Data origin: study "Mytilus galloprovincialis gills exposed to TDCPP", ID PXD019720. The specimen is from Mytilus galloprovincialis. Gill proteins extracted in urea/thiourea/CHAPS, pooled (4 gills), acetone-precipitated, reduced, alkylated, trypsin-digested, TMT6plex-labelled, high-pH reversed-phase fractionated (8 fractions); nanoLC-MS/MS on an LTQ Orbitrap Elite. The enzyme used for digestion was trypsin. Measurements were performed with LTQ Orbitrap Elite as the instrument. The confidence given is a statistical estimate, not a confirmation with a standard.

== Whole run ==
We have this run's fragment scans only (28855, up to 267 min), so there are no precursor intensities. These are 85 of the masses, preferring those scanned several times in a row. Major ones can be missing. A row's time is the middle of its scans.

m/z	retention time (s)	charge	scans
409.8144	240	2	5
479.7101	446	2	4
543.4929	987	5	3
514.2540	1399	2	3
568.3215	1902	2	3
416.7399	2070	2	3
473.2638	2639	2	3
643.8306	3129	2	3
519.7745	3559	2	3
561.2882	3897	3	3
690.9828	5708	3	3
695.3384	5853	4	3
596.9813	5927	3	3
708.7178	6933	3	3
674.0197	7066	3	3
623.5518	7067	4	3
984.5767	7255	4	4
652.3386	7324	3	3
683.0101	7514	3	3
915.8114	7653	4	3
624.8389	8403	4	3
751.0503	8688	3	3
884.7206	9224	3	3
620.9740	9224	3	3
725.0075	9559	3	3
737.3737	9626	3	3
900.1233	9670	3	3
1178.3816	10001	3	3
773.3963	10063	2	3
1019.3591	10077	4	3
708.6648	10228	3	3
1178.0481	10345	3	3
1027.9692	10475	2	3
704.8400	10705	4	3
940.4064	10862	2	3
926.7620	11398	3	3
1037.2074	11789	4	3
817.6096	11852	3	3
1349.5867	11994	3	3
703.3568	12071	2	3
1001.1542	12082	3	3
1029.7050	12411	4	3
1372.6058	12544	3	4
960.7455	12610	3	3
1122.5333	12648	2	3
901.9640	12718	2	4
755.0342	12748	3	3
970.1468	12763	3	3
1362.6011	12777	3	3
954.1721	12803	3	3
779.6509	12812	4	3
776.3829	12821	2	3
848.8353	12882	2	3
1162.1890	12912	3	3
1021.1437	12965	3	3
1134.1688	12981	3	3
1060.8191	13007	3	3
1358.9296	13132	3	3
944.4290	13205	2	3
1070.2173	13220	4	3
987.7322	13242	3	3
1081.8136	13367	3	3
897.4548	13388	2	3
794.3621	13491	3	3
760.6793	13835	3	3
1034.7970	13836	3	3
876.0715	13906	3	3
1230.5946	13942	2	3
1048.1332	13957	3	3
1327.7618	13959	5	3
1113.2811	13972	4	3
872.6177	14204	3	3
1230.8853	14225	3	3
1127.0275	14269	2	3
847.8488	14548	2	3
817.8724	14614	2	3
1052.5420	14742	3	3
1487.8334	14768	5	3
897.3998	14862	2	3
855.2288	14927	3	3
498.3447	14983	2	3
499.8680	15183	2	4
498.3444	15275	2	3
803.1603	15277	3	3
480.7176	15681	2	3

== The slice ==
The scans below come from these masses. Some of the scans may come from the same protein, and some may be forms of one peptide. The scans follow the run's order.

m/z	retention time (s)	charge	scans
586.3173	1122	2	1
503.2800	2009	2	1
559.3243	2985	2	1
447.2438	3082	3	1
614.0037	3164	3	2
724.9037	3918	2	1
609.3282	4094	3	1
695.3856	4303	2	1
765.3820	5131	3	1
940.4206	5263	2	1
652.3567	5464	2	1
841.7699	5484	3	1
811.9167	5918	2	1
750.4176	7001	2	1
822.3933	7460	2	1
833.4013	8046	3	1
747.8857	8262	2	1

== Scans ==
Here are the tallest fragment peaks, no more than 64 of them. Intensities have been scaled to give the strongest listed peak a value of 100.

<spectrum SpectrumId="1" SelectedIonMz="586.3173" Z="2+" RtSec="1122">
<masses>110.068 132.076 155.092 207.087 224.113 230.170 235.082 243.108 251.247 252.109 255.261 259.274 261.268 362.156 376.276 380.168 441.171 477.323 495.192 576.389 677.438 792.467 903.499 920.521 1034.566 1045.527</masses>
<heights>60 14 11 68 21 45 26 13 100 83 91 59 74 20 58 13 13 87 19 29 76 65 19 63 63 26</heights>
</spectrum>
Peaks accounted for:
| m/z | ion |
|---|---|
| 376.276 | y1 |
| 477.323 | y2 |
| 576.389 | y3 |
| 677.438 | y4 |
| 792.467 | y5 |
| 920.521 | y6 |
| 1034.566 | y7 |
| 252.109 | b2 |
| 380.168 | b3 |
| 495.192 | b4 |
| 903.499 | y6-NH3 |
| 235.082 | b2-NH3 |
| 362.156 | b3-H2O |
| 224.113 | a2 |
| 243.108 | NQ internal |
| 110.068 | immonium H |
| 230.170 | cleaved tag |
Candidate: HNQDTVTK[TMT6plex]
Reliability: 99%
Other contenders: n/a
Source protein: ODAD1 central coiled coil region domain-containing protein (MGAL_10B011298, A0A8B6CX54)

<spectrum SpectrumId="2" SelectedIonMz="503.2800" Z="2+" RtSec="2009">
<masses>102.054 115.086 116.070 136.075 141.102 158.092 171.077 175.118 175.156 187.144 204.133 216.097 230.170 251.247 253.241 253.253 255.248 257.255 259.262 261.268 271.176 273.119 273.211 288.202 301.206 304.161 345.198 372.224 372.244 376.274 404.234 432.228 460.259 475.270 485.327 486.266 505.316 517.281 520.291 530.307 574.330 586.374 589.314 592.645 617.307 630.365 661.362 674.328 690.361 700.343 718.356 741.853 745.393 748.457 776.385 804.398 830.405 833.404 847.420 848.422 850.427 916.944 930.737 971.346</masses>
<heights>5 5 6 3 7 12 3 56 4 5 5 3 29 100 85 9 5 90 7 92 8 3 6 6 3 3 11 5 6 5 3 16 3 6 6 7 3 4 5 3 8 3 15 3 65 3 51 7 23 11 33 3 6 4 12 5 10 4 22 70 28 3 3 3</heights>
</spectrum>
Peaks accounted for:
| m/z | ion |
|---|---|
| 175.118 | y1 |
| 288.202 | y2 |
| 574.330 | y5 |
| 661.362 | y6 |
| 345.198 | b1 |
| 432.228 | b2 |
| 617.307 | b4 |
| 718.356 | b5 |
| 158.092 | y1-NH3 |
| 271.176 | y2-NH3 |
| 372.224 | y3-NH3 |
| 486.266 | y4-NH3 |
| 700.343 | b5-H2O |
| 404.234 | a2 |
| 475.270 | a3 |
| 589.314 | a4 |
| 690.361 | a5 |
| 273.119 | SAN internal |
| 230.170 | cleaved tag |
Candidate: [TMT6plex]-DSANTLR
Reliability: 55%
Other contenders: n/a
Source protein: Vinculin (MGAL_10B058989, A0A8B6BJ49), if the peptide is right

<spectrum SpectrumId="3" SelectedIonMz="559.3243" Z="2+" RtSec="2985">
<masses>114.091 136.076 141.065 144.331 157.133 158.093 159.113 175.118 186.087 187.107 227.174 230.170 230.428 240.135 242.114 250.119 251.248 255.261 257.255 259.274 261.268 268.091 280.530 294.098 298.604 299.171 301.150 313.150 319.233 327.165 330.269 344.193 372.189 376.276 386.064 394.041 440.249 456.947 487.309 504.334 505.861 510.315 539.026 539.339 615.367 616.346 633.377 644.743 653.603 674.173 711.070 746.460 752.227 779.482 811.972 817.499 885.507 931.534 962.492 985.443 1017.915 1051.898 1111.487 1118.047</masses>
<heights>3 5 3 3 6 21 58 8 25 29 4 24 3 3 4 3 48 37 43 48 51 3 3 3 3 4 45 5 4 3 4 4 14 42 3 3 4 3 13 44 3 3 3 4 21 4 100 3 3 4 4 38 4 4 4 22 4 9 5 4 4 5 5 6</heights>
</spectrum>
Peaks accounted for:
| m/z | ion |
|---|---|
| 376.276 | y1 |
| 504.334 | y2 |
| 633.377 | y3 |
| 746.460 | y4 |
| 817.499 | y5 |
| 931.534 | y6 |
| 187.107 | b2 |
| 301.150 | b3 |
| 372.189 | b4 |
| 487.309 | y2-NH3 |
| 615.367 | y3-H2O |
| 616.346 | y3-NH3 |
| 159.113 | a2 |
| 344.193 | a4 |
| 158.093 | NA-CO internal |
| 186.087 | NA internal |
| 299.171 | NAI internal |
| 230.170 | cleaved tag |
Candidate: SVNAIEQK[TMT6plex]
Reliability: 99%
Other contenders: n/a
Source protein: Vinculin (MGAL_10B058989, A0A8B6BJ49)

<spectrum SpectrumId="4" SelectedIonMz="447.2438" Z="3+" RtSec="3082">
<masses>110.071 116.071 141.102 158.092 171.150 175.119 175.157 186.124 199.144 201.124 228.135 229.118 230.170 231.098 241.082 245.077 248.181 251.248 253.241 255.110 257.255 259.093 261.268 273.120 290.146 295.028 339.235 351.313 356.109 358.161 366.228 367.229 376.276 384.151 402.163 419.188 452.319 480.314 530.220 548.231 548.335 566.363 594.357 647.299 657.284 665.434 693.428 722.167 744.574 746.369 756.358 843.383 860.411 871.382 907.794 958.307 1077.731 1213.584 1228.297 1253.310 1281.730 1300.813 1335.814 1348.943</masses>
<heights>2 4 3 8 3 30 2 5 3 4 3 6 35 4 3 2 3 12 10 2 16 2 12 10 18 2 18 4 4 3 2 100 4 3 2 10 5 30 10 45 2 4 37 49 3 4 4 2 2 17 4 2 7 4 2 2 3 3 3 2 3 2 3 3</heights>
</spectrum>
Peaks accounted for:
| m/z | ion |
|---|---|
| 175.119 | y1 |
| 290.146 | y2 |
| 419.188 | y3 |
| 548.231 | y4 |
| 647.299 | y5 |
| 746.369 | y6 |
| 860.411 | y7 |
| 367.229 | b1 |
| 480.314 | b2 |
| 594.357 | b3 |
| 693.428 | b4 |
| 158.092 | y1-NH3 |
| 273.120 | y2-NH3 |
| 402.163 | y3-NH3 |
| 530.220 | y4-H2O |
| 843.383 | y7-NH3 |
| 339.235 | a1 |
| 452.319 | a2 |
| 566.363 | a3 |
| 665.434 | a4 |
| 171.150 | VV-CO internal |
| 199.144 | VV internal |
| 201.124 | VE-CO internal |
| 228.135 | IN internal |
| 229.118 | VE internal |
| 231.098 | EE-CO internal |
| 241.082 | EE-H2O internal |
| 245.077 | ED internal |
| 259.093 | EE internal |
| 358.161 | VEE internal |
| 110.071 | immonium H |
| 230.170 | cleaved tag |
Candidate: [TMT6plex]-HINVVEEDR
Reliability: 99%
Other contenders: n/a
Source protein: Tensin (MGAL_10B015864, A0A8B6H8R7)

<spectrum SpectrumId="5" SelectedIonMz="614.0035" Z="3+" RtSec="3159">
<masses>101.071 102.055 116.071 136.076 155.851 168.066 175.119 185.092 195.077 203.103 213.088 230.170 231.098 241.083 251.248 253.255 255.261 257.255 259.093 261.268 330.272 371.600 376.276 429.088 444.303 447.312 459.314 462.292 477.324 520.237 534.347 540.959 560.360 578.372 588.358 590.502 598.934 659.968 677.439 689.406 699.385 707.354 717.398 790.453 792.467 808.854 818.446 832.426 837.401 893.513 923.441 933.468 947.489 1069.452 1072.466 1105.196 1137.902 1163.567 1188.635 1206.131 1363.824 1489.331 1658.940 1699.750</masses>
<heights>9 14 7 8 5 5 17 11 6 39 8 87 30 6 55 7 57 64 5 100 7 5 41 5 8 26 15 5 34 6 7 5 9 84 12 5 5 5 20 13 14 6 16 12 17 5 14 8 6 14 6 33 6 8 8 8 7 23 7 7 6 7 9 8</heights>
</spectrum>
Peaks accounted for:
| m/z | ion |
|---|---|
| 376.276 | y1 |
| 477.324 | y2 |
| 578.372 | y3 |
| 677.439 | y4 |
| 792.467 | y5 |
| 893.513 | y6 |
| 231.098 | b2 |
| 689.406 | b4 |
| 818.446 | b5 |
| 947.489 | b6 |
| 1163.567 | b8 |
| 459.314 | y2-H2O |
| 560.360 | y3-H2O |
| 213.088 | b2-H2O |
| 203.103 | a2 |
| 790.453 | a5 |
| 588.358 | ETK[TMT6plex] internal |
| 717.398 | ETK[TMT6plex]E internal |
| 102.055 | immonium E |
| 230.170 | cleaved tag |
Candidate: TETK[TMT6plex]EETDVTTK[TMT6plex]
Reliability: 99%
Other contenders: n/a
Source protein: NACHT domain-containing protein (MGAL_10B076997, A0A8B6C7Y2)

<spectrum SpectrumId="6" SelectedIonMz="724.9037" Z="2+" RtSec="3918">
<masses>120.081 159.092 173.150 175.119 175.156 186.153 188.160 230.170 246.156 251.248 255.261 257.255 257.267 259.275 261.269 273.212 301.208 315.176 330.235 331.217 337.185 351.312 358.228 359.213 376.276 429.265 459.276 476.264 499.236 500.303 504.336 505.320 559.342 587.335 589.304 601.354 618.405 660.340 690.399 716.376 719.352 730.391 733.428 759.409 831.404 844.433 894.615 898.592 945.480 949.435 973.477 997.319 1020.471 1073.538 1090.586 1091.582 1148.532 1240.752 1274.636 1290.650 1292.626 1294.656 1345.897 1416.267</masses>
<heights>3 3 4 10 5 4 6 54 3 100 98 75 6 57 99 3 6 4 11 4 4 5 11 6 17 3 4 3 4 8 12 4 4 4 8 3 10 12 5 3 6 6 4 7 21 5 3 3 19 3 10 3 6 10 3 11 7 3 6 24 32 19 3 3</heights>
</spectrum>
Peaks accounted for:
| m/z | ion |
|---|---|
| 376.276 | y1 |
| 505.320 | y2 |
| 618.405 | y3 |
| 733.428 | y4 |
| 1091.582 | y7 |
| 358.228 | b1 |
| 459.276 | b2 |
| 587.335 | b3 |
| 716.376 | b4 |
| 831.404 | b5 |
| 1073.538 | b7 |
| 330.235 | a1 |
| 559.342 | a3 |
| 230.170 | cleaved tag |
Candidate: [TMT6plex]-QTQEDLEK[TMT6plex]
Reliability: 90%
Other contenders: n/a
Source protein: Intraflagellar transport protein 81 (MGAL_10B007580, A0A8B6FSL9)

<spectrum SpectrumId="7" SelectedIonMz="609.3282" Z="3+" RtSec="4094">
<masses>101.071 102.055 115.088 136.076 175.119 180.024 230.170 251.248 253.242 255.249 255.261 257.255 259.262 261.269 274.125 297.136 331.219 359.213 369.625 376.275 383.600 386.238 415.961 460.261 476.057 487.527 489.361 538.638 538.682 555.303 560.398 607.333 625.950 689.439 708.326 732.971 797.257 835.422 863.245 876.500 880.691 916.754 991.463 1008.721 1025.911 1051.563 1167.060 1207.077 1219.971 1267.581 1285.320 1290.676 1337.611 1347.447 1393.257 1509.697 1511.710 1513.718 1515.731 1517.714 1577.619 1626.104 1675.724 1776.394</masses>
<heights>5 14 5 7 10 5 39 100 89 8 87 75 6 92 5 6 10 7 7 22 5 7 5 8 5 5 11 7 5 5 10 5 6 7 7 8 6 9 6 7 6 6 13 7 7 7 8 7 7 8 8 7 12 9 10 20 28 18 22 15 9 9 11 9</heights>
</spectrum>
Peaks accounted for:
| m/z | ion |
|---|---|
| 376.275 | y1 |
| 489.361 | y2 |
| 560.398 | y3 |
| 689.439 | y4 |
| 359.213 | b1 |
| 460.261 | b2 |
| 1337.611 | b10 |
| 991.463 | b7-NH3 |
| 331.219 | a1 |
| 102.055 | immonium E |
| 136.076 | immonium Y |
| 230.170 | cleaved tag |
Candidate: [TMT6plex]-ETYDRGGEEAIK[TMT6plex]
Reliability: 85%
Other contenders: n/a
Source protein: DnaJ homolog subfamily A member 1 (MGAL_10B072769, A0A8B6BTV6)

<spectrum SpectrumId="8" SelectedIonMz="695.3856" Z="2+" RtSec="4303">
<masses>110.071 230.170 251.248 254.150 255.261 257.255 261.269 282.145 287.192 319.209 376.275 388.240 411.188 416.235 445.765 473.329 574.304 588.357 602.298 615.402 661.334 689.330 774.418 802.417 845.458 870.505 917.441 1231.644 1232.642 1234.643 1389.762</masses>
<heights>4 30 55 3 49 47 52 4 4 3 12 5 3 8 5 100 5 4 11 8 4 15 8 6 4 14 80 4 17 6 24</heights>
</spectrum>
Peaks accounted for:
| m/z | ion |
|---|---|
| 376.275 | y1 |
| 473.329 | y2 |
| 588.357 | y3 |
| 287.192 | b1 |
| 416.235 | b2 |
| 602.298 | b4 |
| 689.330 | b5 |
| 802.417 | b6 |
| 917.441 | b7 |
| 388.240 | a2 |
| 574.304 | a4 |
| 661.334 | a5 |
| 774.418 | a6 |
| 1389.762 | precursor |
| 230.170 | cleaved tag |
Candidate: [TMT6plex]-GEGESIDPK[TMT6plex]
Reliability: 99%
Other contenders: n/a
Source protein: DnaJ homolog subfamily A member 1 (MGAL_10B072769, A0A8B6BTV6)

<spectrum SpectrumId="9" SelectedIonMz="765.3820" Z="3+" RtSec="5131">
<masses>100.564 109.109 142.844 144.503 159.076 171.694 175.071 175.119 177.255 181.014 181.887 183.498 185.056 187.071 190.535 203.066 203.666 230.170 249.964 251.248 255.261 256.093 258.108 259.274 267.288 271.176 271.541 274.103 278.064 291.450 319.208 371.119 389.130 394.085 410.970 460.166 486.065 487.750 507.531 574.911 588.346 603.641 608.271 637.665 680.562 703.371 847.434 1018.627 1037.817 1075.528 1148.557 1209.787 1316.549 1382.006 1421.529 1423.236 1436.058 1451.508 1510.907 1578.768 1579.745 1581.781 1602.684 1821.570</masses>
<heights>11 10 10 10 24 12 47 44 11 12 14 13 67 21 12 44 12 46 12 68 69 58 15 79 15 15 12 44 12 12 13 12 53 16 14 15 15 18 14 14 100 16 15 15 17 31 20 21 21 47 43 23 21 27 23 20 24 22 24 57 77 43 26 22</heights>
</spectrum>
Peaks accounted for:
| m/z | ion |
|---|---|
| 175.119 | y1 |
| 588.346 | y5 |
| 703.371 | y6 |
| 1075.528 | y10 |
| 203.066 | b2 |
| 274.103 | b3 |
| 389.130 | b4 |
| 460.166 | b5 |
| 271.176 | y2-NH3 |
| 185.056 | b2-H2O |
| 256.093 | b3-H2O |
| 371.119 | b4-H2O |
| 175.071 | a2 |
| 258.108 | ADA internal |
| 230.170 | cleaved tag |
Candidate: DSADAVSTDK[TMT6plex]GESVDAQTLR
Reliability: 90%
Other contenders: n/a
Source protein: ODAD1 central coiled coil region domain-containing protein (MGAL_10B011298, A0A8B6CX54)

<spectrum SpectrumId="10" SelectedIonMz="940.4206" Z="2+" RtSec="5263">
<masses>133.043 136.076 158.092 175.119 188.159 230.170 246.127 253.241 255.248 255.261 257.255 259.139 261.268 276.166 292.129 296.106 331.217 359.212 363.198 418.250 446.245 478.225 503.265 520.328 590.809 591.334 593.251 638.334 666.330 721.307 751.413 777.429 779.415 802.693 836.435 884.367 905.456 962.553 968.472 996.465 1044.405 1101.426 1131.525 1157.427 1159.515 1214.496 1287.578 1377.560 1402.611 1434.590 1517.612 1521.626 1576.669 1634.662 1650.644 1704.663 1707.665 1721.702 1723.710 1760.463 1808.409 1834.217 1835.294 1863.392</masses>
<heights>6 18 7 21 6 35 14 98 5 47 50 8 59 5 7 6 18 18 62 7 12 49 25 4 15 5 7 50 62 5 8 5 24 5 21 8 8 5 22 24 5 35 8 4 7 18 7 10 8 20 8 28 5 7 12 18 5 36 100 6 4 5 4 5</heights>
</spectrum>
Peaks accounted for:
| m/z | ion |
|---|---|
| 175.119 | y1 |
| 276.166 | y2 |
| 363.198 | y3 |
| 478.225 | y4 |
| 593.251 | y5 |
| 721.307 | y6 |
| 884.367 | y7 |
| 1044.405 | y8 |
| 1101.426 | y9 |
| 1214.496 | y10 |
| 1377.560 | y11 |
| 1434.590 | y12 |
| 1521.626 | y13 |
| 359.212 | b1 |
| 446.245 | b2 |
| 503.265 | b3 |
| 666.330 | b4 |
| 779.415 | b5 |
| 836.435 | b6 |
| 996.465 | b7 |
| 1159.515 | b8 |
| 1287.578 | b9 |
| 1402.611 | b10 |
| 158.092 | y1-NH3 |
| 259.139 | y2-NH3 |
| 331.217 | a1 |
| 418.250 | a2 |
| 638.334 | a4 |
| 751.413 | a5 |
| 968.472 | a7 |
| 1131.525 | a8 |
| 292.129 | YQ internal |
| 133.043 | immonium C(cam) |
| 136.076 | immonium Y |
| 230.170 | cleaved tag |
Candidate: [TMT6plex]-ESGYIGC[Carbamidomethyl]YQDDSTR
Reliability: 99%
Other contenders: n/a
Source protein: WSC domain-containing protein (MGAL_10B078032, A0A8B6CJD5)

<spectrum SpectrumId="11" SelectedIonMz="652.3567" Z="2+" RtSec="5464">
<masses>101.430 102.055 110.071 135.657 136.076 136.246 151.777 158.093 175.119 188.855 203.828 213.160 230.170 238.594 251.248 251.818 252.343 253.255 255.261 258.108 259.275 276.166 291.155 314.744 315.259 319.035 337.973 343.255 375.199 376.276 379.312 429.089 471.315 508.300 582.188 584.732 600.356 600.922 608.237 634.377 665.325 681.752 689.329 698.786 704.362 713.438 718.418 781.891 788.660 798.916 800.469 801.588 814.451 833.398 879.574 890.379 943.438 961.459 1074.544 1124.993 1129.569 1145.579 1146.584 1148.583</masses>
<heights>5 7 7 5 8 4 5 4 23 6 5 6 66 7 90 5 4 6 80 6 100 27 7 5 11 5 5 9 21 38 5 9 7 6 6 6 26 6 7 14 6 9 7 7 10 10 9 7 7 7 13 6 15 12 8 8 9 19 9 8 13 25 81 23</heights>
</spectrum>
Peaks accounted for:
| m/z | ion |
|---|---|
| 175.119 | y1 |
| 375.199 | y3 |
| 704.362 | y6 |
| 833.398 | y7 |
| 961.459 | y8 |
| 343.255 | b1 |
| 471.315 | b2 |
| 600.356 | b3 |
| 713.438 | b4 |
| 800.469 | b5 |
| 158.093 | y1-NH3 |
| 943.438 | y8-H2O |
| 315.259 | a1 |
| 102.055 | immonium E |
| 230.170 | cleaved tag |
Candidate: [TMT6plex]-IQELSEAER
Reliability: 90%
Other contenders: n/a
Source protein: C1q domain-containing protein (MGAL_10B015925, A0A8B6G4C0)

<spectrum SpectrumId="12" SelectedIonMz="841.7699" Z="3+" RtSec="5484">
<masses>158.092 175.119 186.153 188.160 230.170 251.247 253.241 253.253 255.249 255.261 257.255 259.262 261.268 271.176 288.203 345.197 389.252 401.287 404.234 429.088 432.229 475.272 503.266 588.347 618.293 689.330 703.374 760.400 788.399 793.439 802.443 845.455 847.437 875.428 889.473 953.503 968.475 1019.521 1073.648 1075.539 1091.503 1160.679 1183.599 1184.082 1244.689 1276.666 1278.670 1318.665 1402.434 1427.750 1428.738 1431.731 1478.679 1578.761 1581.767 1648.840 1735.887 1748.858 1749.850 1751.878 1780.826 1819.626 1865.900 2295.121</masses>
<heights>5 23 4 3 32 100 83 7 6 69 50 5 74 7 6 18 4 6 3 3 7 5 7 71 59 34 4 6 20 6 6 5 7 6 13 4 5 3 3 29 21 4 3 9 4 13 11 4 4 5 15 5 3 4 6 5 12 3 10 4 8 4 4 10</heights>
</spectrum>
Against scan 9, this peptide measures about 229.16 Da heavier. Recurring here: that scan's y1, y5, y6 and y10. Shifted by that mass: scan 9's b2 to 432.229, b3 to 503.266, b4 to 618.293, b5 to 689.330.
Peaks accounted for:
| m/z | ion |
|---|---|
| 175.119 | y1 |
| 288.203 | y2 |
| 389.252 | y3 |
| 588.347 | y5 |
| 703.374 | y6 |
| 802.443 | y7 |
| 889.473 | y8 |
| 1075.539 | y10 |
| 1735.887 | y14 |
| 953.503 | y16++ |
| 345.197 | b1 |
| 432.229 | b2 |
| 503.266 | b3 |
| 618.293 | b4 |
| 689.330 | b5 |
| 788.399 | b6 |
| 875.428 | b7 |
| 1091.503 | b9 |
| 968.475 | b15++ |
| 158.092 | y1-NH3 |
| 271.176 | y2-NH3 |
| 1431.731 | b10-NH3 |
| 404.234 | a2 |
| 475.272 | a3 |
| 760.400 | a6 |
| 847.437 | a7 |
| 230.170 | cleaved tag |
Candidate: [TMT6plex]-DSADAVSTDK[TMT6plex]GESVDAQTLR
Reliability: 99%
Other contenders: n/a
Source protein: ODAD1 central coiled coil region domain-containing protein (MGAL_10B011298, A0A8B6CX54)

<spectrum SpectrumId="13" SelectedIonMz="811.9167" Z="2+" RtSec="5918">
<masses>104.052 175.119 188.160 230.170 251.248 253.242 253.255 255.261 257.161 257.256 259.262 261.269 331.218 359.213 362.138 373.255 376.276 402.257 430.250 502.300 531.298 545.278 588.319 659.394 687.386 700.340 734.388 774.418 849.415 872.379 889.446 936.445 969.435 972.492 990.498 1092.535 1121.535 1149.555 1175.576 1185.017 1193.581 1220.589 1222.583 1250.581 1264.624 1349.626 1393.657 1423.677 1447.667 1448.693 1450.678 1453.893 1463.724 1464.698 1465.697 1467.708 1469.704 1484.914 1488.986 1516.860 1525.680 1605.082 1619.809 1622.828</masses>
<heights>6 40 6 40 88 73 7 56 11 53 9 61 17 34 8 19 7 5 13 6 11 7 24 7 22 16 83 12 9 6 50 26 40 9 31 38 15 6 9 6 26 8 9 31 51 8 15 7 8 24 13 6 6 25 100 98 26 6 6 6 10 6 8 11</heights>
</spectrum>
Peaks accounted for:
| m/z | ion |
|---|---|
| 175.119 | y1 |
| 373.255 | y3 |
| 502.300 | y4 |
| 734.388 | y6 |
| 849.415 | y7 |
| 936.445 | y8 |
| 1092.535 | y10 |
| 1193.581 | y11 |
| 1264.624 | y12 |
| 359.213 | b1 |
| 430.250 | b2 |
| 531.298 | b3 |
| 588.319 | b4 |
| 687.386 | b5 |
| 774.418 | b6 |
| 889.446 | b7 |
| 990.498 | b8 |
| 1121.535 | b9 |
| 1250.581 | b10 |
| 257.161 | y2-NH3 |
| 1175.576 | y11-H2O |
| 972.492 | b8-H2O |
| 331.218 | a1 |
| 402.257 | a2 |
| 659.394 | a5 |
| 1222.583 | a10 |
| 1622.828 | precursor |
| 362.138 | TME internal |
| 104.052 | immonium M |
| 230.170 | cleaved tag |
Candidate: [TMT6plex]-EATGVSDTMEVVR
Reliability: 99%
Other contenders: n/a
Source protein: ODAD1 central coiled coil region domain-containing protein (MGAL_10B011298, A0A8B6CX54)

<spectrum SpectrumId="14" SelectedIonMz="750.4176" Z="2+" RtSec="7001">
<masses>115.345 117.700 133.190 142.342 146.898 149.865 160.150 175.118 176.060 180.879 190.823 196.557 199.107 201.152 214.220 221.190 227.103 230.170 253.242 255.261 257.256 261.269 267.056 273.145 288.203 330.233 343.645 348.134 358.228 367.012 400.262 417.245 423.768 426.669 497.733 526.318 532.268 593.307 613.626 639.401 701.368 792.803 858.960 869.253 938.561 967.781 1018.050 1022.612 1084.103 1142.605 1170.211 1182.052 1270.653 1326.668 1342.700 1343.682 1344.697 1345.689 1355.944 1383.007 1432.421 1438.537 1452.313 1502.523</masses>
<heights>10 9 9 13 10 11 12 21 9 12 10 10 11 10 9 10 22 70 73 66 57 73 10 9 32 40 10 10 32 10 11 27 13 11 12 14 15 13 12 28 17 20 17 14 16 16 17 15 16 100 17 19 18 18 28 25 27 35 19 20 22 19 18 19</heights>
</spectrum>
Peaks accounted for:
| m/z | ion |
|---|---|
| 175.118 | y1 |
| 288.203 | y2 |
| 417.245 | y3 |
| 532.268 | y4 |
| 1142.605 | y10 |
| 358.228 | b1 |
| 526.318 | b3 |
| 639.401 | b4 |
| 330.233 | a1 |
| 230.170 | cleaved tag |
Candidate: [TMT6plex]-QPAILTDDELR
Reliability: 99%
Other contenders: n/a
Source protein: TRIM56 (MGAL_10B060186, A0A8B6C408)

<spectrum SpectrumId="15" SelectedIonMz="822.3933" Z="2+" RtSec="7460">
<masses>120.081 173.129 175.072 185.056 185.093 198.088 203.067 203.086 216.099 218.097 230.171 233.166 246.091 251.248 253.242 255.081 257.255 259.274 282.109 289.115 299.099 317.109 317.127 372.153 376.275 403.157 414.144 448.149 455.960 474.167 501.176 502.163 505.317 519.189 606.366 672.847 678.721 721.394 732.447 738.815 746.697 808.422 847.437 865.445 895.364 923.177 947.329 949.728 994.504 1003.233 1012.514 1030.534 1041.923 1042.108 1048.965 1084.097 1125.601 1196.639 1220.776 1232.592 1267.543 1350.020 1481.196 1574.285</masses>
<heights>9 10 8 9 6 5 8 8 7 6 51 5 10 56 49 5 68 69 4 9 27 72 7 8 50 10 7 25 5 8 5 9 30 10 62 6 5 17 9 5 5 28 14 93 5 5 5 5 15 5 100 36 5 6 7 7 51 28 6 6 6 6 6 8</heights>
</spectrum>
Peaks accounted for:
| m/z | ion |
|---|---|
| 376.275 | y1 |
| 505.317 | y2 |
| 606.366 | y3 |
| 721.394 | y4 |
| 808.422 | y5 |
| 865.445 | y6 |
| 1012.514 | y7 |
| 1125.601 | y8 |
| 1196.639 | y9 |
| 203.067 | b2 |
| 317.109 | b3 |
| 448.149 | b4 |
| 519.189 | b5 |
| 847.437 | y6-H2O |
| 994.504 | y7-H2O |
| 185.056 | b2-H2O |
| 299.099 | b3-H2O |
| 501.176 | b5-H2O |
| 502.163 | b5-NH3 |
| 175.072 | a2 |
| 289.115 | a3 |
| 203.086 | MA internal |
| 218.097 | NM-CO internal |
| 246.091 | NM internal |
| 317.127 | NMA internal |
| 120.081 | immonium F |
| 230.171 | cleaved tag |
Candidate: DSNMALFGSDTEK[TMT6plex]
Reliability: 99%
Other contenders: n/a
Source protein: Actin-modulator (MGAL_10B092197A, A0A8B6E885)

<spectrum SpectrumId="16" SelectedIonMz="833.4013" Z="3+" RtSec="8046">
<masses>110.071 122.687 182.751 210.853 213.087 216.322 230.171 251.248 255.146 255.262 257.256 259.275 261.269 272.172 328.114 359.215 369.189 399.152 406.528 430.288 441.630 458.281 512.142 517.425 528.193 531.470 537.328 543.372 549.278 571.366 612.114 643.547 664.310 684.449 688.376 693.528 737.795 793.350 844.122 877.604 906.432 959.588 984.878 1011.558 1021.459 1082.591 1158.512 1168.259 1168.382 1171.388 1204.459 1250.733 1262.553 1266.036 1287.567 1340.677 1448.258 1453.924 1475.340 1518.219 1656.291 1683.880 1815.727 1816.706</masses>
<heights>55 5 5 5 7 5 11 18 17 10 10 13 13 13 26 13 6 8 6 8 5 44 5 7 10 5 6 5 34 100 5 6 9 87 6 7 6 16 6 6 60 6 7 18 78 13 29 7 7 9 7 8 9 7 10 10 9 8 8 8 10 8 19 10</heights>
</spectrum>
Peaks accounted for:
| m/z | ion |
|---|---|
| 272.172 | y2 |
| 549.278 | y4 |
| 664.310 | y5 |
| 793.350 | y6 |
| 906.432 | y7 |
| 1021.459 | y8 |
| 1158.512 | y9 |
| 1287.567 | y10 |
| 359.215 | b1 |
| 458.281 | b2 |
| 571.366 | b3 |
| 684.449 | b4 |
| 1011.558 | b7 |
| 1082.591 | b8 |
| 1340.677 | b10 |
| 255.146 | y2-NH3 |
| 369.189 | y3-NH3 |
| 430.288 | a2 |
| 543.372 | a3 |
| 213.087 | PD internal |
| 328.114 | PDD internal |
| 399.152 | PDDA internal |
| 528.193 | PDDAE internal |
| 110.071 | immonium H |
| 230.171 | cleaved tag |
Candidate: [TMT6plex]-EVIIPDDAEEHDLEDYNPR
Reliability: 99%
Other contenders: n/a
Source protein: DnaJ homolog subfamily A member 1 (MGAL_10B072769, A0A8B6BTV6)

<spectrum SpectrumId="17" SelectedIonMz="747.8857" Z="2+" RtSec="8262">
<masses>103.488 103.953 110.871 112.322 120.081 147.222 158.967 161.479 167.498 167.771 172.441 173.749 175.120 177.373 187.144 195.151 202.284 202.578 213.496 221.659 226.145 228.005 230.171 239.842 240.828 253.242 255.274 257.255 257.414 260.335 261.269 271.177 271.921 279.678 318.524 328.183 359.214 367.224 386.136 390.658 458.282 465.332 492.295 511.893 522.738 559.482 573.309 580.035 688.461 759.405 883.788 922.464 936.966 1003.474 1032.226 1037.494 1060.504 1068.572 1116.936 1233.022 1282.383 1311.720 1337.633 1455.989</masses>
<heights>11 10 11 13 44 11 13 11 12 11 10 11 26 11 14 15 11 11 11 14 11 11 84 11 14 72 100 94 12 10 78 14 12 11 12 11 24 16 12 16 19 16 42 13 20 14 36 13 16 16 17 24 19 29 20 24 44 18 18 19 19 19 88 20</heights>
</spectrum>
Peaks accounted for:
| m/z | ion |
|---|---|
| 175.120 | y1 |
| 492.295 | y4 |
| 922.464 | y8 |
| 1037.494 | y9 |
| 458.282 | b2 |
| 573.309 | b3 |
| 759.405 | b5 |
| 1003.474 | b7 |
| 1060.504 | b8 |
| 271.177 | y2-NH3 |
| 120.081 | immonium F |
| 230.171 | cleaved tag |
Candidate: [TMT6plex]-LN[Deamidated]DVSEDGFIR
Reliability: 98%
Other contenders: n/a
Source protein: Calmodulin (MGAL_10B047774, A0A8B6HRY0)

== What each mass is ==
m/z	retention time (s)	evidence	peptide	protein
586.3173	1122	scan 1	HNQDTVTK[TMT6plex]	ODAD1 central coiled coil region domain-containing protein (A0A8B6CX54)
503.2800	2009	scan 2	[TMT6plex]-DSANTLR (uncertain)	Vinculin (A0A8B6BJ49), if the peptide is right
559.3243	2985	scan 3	SVNAIEQK[TMT6plex]	Vinculin (A0A8B6BJ49)
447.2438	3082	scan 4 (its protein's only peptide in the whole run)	[TMT6plex]-HINVVEEDR	Tensin (A0A8B6H8R7) (rests on one peptide)
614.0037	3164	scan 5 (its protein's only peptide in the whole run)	TETK[TMT6plex]EETDVTTK[TMT6plex]	NACHT domain-containing protein (A0A8B6C7Y2) (rests on one peptide)
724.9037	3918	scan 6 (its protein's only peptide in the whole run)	[TMT6plex]-QTQEDLEK[TMT6plex]	Intraflagellar transport protein 81 (A0A8B6FSL9) (rests on one peptide)
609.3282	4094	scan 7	[TMT6plex]-ETYDRGGEEAIK[TMT6plex]	DnaJ homolog subfamily A member 1 (A0A8B6BTV6)
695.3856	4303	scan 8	[TMT6plex]-GEGESIDPK[TMT6plex]	DnaJ homolog subfamily A member 1 (A0A8B6BTV6)
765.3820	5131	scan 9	DSADAVSTDK[TMT6plex]GESVDAQTLR	ODAD1 central coiled coil region domain-containing protein (A0A8B6CX54)
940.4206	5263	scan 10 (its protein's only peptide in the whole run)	[TMT6plex]-ESGYIGC[Carbamidomethyl]YQDDSTR	WSC domain-containing protein (A0A8B6CJD5) (rests on one peptide)
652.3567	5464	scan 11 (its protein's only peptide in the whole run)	[TMT6plex]-IQELSEAER	C1q domain-containing protein (A0A8B6G4C0) (rests on one peptide)
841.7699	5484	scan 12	[TMT6plex]-DSADAVSTDK[TMT6plex]GESVDAQTLR	ODAD1 central coiled coil region domain-containing protein (A0A8B6CX54)
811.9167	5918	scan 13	[TMT6plex]-EATGVSDTMEVVR	ODAD1 central coiled coil region domain-containing protein (A0A8B6CX54)
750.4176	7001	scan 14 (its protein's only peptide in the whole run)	[TMT6plex]-QPAILTDDELR	TRIM56 (A0A8B6C408) (rests on one peptide)
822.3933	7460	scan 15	DSNMALFGSDTEK[TMT6plex]	Actin-modulator (A0A8B6E885)
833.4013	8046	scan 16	[TMT6plex]-EVIIPDDAEEHDLEDYNPR	DnaJ homolog subfamily A member 1 (A0A8B6BTV6)
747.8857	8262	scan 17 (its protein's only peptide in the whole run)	[TMT6plex]-LN[Deamidated]DVSEDGFIR	Calmodulin (A0A8B6HRY0) (rests on one peptide)

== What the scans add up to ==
- Scans 1, 9, 12 and 13: 3 peptides of ODAD1 central coiled coil region domain-containing protein (MGAL_10B011298, A0A8B6CX54). These scans cover residues 44-51, 138-157 and 312-324 of its 566 residues.
- Scans 7, 8 and 16: 3 peptides of DnaJ homolog subfamily A member 1 (MGAL_10B072769, A0A8B6BTV6). These scans cover residues 62-73, 182-190 and 351-369 of its 400 residues.